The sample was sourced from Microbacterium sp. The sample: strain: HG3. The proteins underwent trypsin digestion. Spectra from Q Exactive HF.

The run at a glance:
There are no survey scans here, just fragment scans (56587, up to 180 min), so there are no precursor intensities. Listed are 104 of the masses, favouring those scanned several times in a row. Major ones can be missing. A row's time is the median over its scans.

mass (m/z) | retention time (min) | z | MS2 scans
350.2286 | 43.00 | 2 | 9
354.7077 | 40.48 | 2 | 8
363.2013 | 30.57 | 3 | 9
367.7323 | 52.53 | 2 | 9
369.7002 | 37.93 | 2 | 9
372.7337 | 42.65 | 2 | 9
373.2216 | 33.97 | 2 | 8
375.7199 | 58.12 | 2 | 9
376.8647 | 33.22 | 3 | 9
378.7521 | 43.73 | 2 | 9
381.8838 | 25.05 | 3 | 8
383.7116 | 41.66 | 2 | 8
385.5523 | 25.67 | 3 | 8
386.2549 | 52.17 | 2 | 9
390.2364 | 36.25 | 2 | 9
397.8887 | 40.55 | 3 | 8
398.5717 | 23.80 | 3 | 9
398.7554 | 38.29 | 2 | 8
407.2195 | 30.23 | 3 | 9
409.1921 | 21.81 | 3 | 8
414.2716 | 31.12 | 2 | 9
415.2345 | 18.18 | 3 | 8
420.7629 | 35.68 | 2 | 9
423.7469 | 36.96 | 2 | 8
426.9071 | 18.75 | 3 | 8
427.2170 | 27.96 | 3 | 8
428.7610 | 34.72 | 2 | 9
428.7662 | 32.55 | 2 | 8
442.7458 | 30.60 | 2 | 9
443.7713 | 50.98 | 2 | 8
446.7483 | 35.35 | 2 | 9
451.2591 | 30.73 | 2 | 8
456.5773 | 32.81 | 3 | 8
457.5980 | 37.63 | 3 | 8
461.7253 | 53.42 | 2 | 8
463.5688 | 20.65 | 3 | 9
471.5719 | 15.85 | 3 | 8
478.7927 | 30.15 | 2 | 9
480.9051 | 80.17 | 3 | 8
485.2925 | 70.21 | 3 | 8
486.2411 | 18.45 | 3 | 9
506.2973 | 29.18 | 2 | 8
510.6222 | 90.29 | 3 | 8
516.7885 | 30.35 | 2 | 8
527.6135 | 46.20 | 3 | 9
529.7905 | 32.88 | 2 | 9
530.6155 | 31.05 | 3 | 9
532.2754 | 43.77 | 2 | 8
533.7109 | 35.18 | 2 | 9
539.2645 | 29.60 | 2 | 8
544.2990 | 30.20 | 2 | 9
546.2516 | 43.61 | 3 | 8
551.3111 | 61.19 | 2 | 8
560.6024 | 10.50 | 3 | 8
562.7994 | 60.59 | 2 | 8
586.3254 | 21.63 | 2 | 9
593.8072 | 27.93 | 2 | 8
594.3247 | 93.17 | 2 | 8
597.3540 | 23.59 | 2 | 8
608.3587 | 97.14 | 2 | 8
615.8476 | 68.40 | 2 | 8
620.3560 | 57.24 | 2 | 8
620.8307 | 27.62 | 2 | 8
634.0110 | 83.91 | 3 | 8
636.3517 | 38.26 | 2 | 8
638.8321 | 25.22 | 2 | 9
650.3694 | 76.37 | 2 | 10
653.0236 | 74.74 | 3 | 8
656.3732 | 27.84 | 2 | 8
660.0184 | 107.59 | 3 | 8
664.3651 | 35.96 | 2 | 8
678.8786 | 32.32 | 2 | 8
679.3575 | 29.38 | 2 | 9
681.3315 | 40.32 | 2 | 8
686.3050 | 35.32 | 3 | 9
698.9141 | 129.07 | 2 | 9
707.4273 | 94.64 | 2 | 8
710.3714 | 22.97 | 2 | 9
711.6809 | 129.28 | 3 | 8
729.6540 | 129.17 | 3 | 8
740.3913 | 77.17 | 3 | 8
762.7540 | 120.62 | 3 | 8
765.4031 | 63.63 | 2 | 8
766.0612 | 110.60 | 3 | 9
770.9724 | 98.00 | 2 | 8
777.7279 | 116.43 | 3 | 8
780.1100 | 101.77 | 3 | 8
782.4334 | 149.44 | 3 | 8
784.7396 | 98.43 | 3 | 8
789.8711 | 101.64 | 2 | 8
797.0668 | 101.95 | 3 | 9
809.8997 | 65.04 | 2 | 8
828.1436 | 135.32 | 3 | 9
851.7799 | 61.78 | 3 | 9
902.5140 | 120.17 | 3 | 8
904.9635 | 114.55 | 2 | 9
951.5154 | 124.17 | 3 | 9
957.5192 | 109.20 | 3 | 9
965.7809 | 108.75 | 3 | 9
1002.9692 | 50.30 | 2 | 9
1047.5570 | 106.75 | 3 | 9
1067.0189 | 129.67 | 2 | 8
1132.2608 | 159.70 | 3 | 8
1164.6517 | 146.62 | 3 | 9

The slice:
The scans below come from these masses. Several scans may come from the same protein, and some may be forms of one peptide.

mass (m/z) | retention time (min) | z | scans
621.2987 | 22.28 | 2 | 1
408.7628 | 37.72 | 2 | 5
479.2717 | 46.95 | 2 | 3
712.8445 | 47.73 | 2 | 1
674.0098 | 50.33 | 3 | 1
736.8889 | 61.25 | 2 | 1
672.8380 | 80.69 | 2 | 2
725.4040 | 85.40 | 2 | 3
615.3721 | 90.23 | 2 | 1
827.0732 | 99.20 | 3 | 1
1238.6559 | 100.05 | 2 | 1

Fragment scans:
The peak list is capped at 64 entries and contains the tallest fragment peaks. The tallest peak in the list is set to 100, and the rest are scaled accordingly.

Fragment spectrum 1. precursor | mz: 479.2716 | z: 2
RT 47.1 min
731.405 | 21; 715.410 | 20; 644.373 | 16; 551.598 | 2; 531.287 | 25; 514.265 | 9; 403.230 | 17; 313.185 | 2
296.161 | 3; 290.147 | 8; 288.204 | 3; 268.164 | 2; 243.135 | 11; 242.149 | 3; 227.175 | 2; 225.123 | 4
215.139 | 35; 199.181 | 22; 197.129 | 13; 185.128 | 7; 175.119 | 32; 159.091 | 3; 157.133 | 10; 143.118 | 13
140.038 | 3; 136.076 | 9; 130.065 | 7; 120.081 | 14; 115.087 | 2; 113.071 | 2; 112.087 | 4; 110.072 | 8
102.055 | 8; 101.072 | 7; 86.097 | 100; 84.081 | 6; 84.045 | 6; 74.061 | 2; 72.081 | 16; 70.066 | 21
Sequence: ELALQIDR
Match probability: 99%
Could also be: n/a
Source protein: DEAD/DEAH box helicase (F6W70_11925, A0AAD3X2T5, Microbacterium maritypicum)
Peak annotations: 175.119 (y1), 290.147 (y2), 403.230 (y3), 531.287 (y4), 644.373 (y5), 715.410 (y6), 243.135 (b2), 514.265 (y4-17), 225.123 (b2-18), 296.161 (b3-18), 102.055 (a1), 215.139 (a2), 157.133 (internal-LA-28), 185.128 (internal-LA), 242.149 (internal-LQ), 313.185 (internal-ALQ), 84.045 (imm. E-18), 86.097 (imm. L/I), 101.072 (imm. Q), 112.087 (imm. R-17)

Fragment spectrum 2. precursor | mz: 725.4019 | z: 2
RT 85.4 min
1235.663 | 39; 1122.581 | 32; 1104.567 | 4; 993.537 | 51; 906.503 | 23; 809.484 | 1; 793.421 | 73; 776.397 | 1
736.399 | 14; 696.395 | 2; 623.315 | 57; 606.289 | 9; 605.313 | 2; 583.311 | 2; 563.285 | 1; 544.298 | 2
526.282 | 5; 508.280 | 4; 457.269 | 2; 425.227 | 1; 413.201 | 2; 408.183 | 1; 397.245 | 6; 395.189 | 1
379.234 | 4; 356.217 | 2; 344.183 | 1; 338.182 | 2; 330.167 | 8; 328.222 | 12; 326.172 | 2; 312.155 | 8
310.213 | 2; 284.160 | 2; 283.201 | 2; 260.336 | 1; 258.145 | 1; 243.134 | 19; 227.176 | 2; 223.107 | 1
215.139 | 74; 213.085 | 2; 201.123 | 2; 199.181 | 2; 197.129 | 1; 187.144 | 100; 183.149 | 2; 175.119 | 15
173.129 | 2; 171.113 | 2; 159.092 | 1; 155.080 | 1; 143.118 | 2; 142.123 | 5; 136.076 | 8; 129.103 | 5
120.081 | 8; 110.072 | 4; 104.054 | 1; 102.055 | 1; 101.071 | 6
Sequence: TILESLGLPTSYR
Match probability: 99%
Could also be: n/a
Peak annotations: 175.119 (y1), 338.182 (y2), 623.315 (y5), 736.399 (y6), 793.421 (y7), 906.503 (y8), 993.537 (y9), 1122.581 (y10), 1235.663 (y11), 215.139 (b2), 328.222 (b3), 457.269 (b4), 544.298 (b5), 606.289 (y5-17), 776.397 (y7-17), 1104.567 (y10-18), 197.129 (b2-18), 310.213 (b3-18), 526.282 (b5-18), 696.395 (b7-18), 809.484 (b8-18), 187.144 (a2), 143.118 (internal-LG-28), 171.113 (internal-LG), 173.129 (internal-SL-28), 199.181 (internal-IL-28), 201.123 (internal-SL), 227.176 (internal-IL), 243.134 (internal-LE), 258.145 (internal-SLG), 312.155 (internal-LES-18), 330.167 (internal-LES), 356.217 (internal-ILE), 102.055 (imm. E), 136.076 (imm. Y)

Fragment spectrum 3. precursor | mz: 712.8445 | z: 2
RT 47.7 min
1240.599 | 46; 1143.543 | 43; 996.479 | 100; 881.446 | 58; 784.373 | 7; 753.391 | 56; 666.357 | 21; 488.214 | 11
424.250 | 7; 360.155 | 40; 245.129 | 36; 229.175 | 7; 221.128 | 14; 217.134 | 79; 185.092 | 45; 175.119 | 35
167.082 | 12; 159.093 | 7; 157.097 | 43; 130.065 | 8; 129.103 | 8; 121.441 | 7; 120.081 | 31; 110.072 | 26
Sequence: PSPFDQSTYQVR
Match probability: 99%
Could also be: n/a
Source protein: Probable 2-phosphosulfolactate phosphatase (F6W70_13445, A0AAD3X168, Microbacterium maritypicum)
Peak annotations: 175.119 (y1), 666.357 (y5), 753.391 (y6), 881.446 (y7), 996.479 (y8), 1143.543 (y9), 1240.599 (y10), 185.092 (b2), 167.082 (b2-18), 157.097 (a2), 217.134 (internal-PF-28), 245.129 (internal-PF), 360.155 (internal-PFD), 488.214 (internal-PFDQ), 120.081 (imm. F)

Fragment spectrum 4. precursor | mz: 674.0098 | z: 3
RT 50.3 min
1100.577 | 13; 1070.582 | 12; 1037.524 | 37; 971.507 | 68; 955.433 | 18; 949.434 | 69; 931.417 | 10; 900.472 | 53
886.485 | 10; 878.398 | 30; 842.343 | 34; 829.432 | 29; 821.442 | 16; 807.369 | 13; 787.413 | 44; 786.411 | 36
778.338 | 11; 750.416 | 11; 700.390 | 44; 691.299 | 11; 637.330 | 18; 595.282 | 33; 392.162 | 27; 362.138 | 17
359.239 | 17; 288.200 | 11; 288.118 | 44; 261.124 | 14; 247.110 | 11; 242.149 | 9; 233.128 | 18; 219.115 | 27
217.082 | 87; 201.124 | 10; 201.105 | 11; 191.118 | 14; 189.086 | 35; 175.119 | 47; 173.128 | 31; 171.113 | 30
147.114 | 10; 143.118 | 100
Sequence: GIDHTAPDAAVAAEGFHALR isolated at M+1
Match probability: 99%
Could also be: n/a
Source protein: Probable 2-phosphosulfolactate phosphatase (F6W70_13445, A0AAD3X168, Microbacterium maritypicum)
Peak annotations: 175.119 (y1), 288.200 (y2), 359.239 (y3), 700.390 (y6), 829.432 (y7), 900.472 (y8), 971.507 (y9), 1070.582 (y10), 171.113 (b2), 595.282 (b6), 807.369 (b8), 878.398 (b9), 949.434 (b10), 931.417 (b10-18), 143.118 (a2), 242.149 (internal-AAV)

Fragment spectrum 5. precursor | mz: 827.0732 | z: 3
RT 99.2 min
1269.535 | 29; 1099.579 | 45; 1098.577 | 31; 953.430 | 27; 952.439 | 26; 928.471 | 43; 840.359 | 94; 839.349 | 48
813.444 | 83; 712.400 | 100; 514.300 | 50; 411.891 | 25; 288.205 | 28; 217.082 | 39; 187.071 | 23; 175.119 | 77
Sequence: HEDALSDAIADELGLDTPTPEIR isolated at M+1
Match probability: 90%
Could also be: n/a
Peak annotations: 175.119 (y1), 288.205 (y2), 514.300 (y4), 712.400 (y6), 813.444 (y7), 928.471 (y8), 1098.577 (y10), 839.349 (b8), 952.439 (b9), 187.071 (internal-DA), 217.082 (internal-DT), 840.359 (b8 13C), 1099.579 (y10 13C)

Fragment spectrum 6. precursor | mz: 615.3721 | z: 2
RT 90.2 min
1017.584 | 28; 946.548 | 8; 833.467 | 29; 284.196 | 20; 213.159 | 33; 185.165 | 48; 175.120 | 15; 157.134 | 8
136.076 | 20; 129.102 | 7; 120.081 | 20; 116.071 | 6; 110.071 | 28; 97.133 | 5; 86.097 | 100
Sequence: VIAINLNAVFR
Match probability: 90%
Could also be: n/a
Source protein: SDR family oxidoreductase (F6W70_10905, A0AAD3X0J4, Microbacterium maritypicum)
Peak annotations: 175.120 (y1), 833.467 (y7), 946.548 (y8), 1017.584 (y9), 213.159 (b2), 284.196 (b3), 185.165 (a2), 86.097 (imm. L/I), 120.081 (imm. F)

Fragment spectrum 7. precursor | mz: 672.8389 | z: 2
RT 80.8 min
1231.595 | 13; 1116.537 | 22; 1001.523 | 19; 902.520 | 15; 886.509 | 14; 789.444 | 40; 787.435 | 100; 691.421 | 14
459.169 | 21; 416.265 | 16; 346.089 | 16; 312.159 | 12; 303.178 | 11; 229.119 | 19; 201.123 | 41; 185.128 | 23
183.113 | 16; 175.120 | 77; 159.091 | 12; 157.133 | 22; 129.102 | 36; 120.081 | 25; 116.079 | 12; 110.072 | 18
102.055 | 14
Sequence: LDDDVIEEIAGR
Match probability: 99%
Could also be: n/a
Source protein: DEAD/DEAH box helicase (F6W70_11925, A0AAD3X2T5, Microbacterium maritypicum)
Peak annotations: 175.120 (y1), 303.178 (y3), 416.265 (y4), 787.435 (y7), 886.509 (y8), 1001.523 (y9), 1116.537 (y10), 1231.595 (y11), 229.119 (b2), 459.169 (b4), 201.123 (a2), 157.133 (internal-IA-28), 185.128 (internal-IA), 346.089 (internal-DDD), 102.055 (imm. E)

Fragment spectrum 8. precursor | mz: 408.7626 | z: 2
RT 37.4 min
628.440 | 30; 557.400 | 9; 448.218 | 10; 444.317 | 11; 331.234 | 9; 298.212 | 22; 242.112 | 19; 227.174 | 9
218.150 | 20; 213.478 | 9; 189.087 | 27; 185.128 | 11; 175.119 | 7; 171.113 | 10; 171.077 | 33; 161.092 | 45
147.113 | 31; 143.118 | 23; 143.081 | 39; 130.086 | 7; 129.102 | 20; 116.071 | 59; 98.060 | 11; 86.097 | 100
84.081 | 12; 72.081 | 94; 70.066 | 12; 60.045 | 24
Sequence: STALLLAK
Match probability: 99%
Could also be: n/a
Source protein: SDR family oxidoreductase (F6W70_10905, A0AAD3X0J4, Microbacterium maritypicum)
Peak annotations: 147.113 (y1), 218.150 (y2), 331.234 (y3), 444.317 (y4), 557.400 (y5), 628.440 (y6), 189.087 (b2), 129.102 (y1-18), 130.086 (y1-17), 171.077 (b2-18), 242.112 (b3-18), 60.045 (a1), 161.092 (a2), 185.128 (internal-AL), 227.174 (internal-LL), 298.212 (internal-ALL), 84.081 (imm. K-17), 86.097 (imm. L/I)

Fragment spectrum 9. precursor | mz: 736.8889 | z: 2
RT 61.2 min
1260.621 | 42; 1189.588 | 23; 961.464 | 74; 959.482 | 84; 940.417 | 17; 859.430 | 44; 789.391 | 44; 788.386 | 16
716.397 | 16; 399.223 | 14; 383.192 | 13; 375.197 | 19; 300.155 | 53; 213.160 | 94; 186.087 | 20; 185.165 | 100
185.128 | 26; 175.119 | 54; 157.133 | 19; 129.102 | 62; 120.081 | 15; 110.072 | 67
Sequence: unknown

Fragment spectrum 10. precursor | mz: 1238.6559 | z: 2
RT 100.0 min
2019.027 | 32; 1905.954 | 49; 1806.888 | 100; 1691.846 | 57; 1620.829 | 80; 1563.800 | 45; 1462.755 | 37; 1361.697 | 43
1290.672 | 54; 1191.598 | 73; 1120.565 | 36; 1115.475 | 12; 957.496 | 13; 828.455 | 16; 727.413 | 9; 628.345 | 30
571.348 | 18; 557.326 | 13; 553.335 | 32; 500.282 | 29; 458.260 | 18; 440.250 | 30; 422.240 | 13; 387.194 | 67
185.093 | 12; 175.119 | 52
Sequence: ALTTALVDAGTTAVAYETVQLPDR
Match probability: 99%
Could also be: n/a
Peak annotations: 175.119 (y1), 387.194 (y3), 500.282 (y4), 628.345 (y5), 727.413 (y6), 828.455 (y7), 957.496 (y8), 1120.565 (y9), 1191.598 (y10), 1290.672 (y11), 1361.697 (y12), 1462.755 (y13), 1563.800 (y14), 1620.829 (y15), 1691.846 (y16), 1806.888 (y17), 1905.954 (y18), 2019.027 (y19), 458.260 (b5), 571.348 (b6), 440.250 (b5-18), 553.335 (b6-18)

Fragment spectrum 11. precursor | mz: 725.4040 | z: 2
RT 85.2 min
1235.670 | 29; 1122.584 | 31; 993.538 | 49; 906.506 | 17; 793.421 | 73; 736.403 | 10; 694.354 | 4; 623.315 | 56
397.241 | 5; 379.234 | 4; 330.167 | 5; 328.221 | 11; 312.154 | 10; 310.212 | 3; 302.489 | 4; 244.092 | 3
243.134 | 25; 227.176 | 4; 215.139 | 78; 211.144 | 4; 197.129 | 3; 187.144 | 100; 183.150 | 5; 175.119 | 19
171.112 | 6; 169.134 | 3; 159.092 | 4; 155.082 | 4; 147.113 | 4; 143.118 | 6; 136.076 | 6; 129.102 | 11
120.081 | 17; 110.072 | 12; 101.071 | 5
The same precursor as scan 2 and at about the same time. Shared peaks include scan 2's y1, y5, y6, y7, y8, y9, y10 and y11.
Sequence: TILESLGLPTSYR
Match probability: 99%
Could also be: n/a
Peak annotations: 175.119 (y1), 623.315 (y5), 736.403 (y6), 793.421 (y7), 906.506 (y8), 993.538 (y9), 1122.584 (y10), 1235.670 (y11), 215.139 (b2), 328.221 (b3), 197.129 (b2-18), 310.212 (b3-18), 187.144 (a2), 143.118 (internal-LG-28), 171.112 (internal-LG), 183.150 (internal-LP-28), 211.144 (internal-LP), 227.176 (internal-IL), 243.134 (internal-LE), 312.154 (internal-LES-18), 330.167 (internal-LES), 136.076 (imm. Y)

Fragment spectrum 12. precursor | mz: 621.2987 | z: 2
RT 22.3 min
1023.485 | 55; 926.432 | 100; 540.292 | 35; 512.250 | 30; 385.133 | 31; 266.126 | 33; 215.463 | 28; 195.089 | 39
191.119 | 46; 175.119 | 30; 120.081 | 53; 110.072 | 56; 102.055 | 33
Sequence: FAPGDDVVHER
Match probability: 90%
Could also be: n/a
Source protein: DEAD/DEAH box helicase (F6W70_11925, A0AAD3X2T5, Microbacterium maritypicum)
Peak annotations: 175.119 (y1), 540.292 (y4), 926.432 (y8), 1023.485 (y9), 512.250 (y9^2+), 191.119 (a2), 385.133 (internal-PGDD), 102.055 (imm. E), 110.072 (imm. H), 120.081 (imm. F)

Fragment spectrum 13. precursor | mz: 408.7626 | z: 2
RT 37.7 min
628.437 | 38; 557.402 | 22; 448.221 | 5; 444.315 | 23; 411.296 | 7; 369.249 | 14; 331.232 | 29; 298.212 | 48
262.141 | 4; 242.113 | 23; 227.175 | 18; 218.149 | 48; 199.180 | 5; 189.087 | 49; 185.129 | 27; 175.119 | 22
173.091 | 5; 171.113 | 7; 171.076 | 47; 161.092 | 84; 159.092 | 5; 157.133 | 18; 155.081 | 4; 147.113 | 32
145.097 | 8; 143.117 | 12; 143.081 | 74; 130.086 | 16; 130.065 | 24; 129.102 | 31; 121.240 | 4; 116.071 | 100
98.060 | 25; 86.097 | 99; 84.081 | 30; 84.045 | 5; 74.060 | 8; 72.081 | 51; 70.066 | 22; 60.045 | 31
The same precursor as scan 8 and at about the same time. Recurring here: scan 8's b2, y1, y2, y3, y4, y5 and y6.
Sequence: STALLLAK
Match probability: 99%
Could also be: n/a
Source protein: SDR family oxidoreductase (F6W70_10905, A0AAD3X0J4, Microbacterium maritypicum)
Peak annotations: 147.113 (y1), 218.149 (y2), 331.232 (y3), 444.315 (y4), 557.402 (y5), 628.437 (y6), 189.087 (b2), 129.102 (y1-18), 130.086 (y1-17), 171.076 (b2-18), 242.113 (b3-18), 60.045 (a1), 161.092 (a2), 145.097 (internal-TA-28), 155.081 (internal-TA-18), 157.133 (internal-AL-28), 173.091 (internal-TA), 185.129 (internal-AL), 199.180 (internal-LL-28), 227.175 (internal-LL), 298.212 (internal-ALL), 411.296 (internal-ALLL), 74.060 (imm. T), 84.081 (imm. K-17), 86.097 (imm. L/I)

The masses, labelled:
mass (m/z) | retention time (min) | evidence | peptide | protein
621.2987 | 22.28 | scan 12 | FAPGDDVVHER | DEAD/DEAH box helicase (A0AAD3X2T5)
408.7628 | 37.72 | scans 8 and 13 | STALLLAK | SDR family oxidoreductase (A0AAD3X0J4)
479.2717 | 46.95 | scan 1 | ELALQIDR | DEAD/DEAH box helicase (A0AAD3X2T5)
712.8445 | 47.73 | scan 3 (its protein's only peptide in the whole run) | PSPFDQSTYQVR | Probable 2-phosphosulfolactate phosphatase (A0AAD3X168) (rests on one peptide)
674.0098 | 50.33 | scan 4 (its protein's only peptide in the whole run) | GIDHTAPDAAVAAEGFHALR isolated at M+1 | Probable 2-phosphosulfolactate phosphatase (A0AAD3X168) (rests on one peptide)
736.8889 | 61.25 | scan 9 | no label | -
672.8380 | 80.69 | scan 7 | LDDDVIEEIAGR | DEAD/DEAH box helicase (A0AAD3X2T5)
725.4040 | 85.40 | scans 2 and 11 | TILESLGLPTSYR | -
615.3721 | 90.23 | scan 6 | VIAINLNAVFR | SDR family oxidoreductase (A0AAD3X0J4)
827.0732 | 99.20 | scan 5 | HEDALSDAIADELGLDTPTPEIR isolated at M+1 | -
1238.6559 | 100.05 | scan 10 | ALTTALVDAGTTAVAYETVQLPDR | -

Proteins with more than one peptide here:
- Scans 1, 7 and 12: 3 peptides of DEAD/DEAH box helicase (F6W70_11925, A0AAD3X2T5, Microbacterium maritypicum). These scans cover residues 340-350, 451-458 and 738-749 of its 758 residues.
- Scans 3 and 4: 2 peptides of Probable 2-phosphosulfolactate phosphatase (F6W70_13445, A0AAD3X168, Microbacterium maritypicum). These scans cover residues 2-13 and 140-159 of its 219 residues.
- Scans 6, 8 and 13: 2 peptides of SDR family oxidoreductase (F6W70_10905, A0AAD3X0J4, Microbacterium maritypicum). These scans cover residues 23-30 and 112-122 of its 250 residues.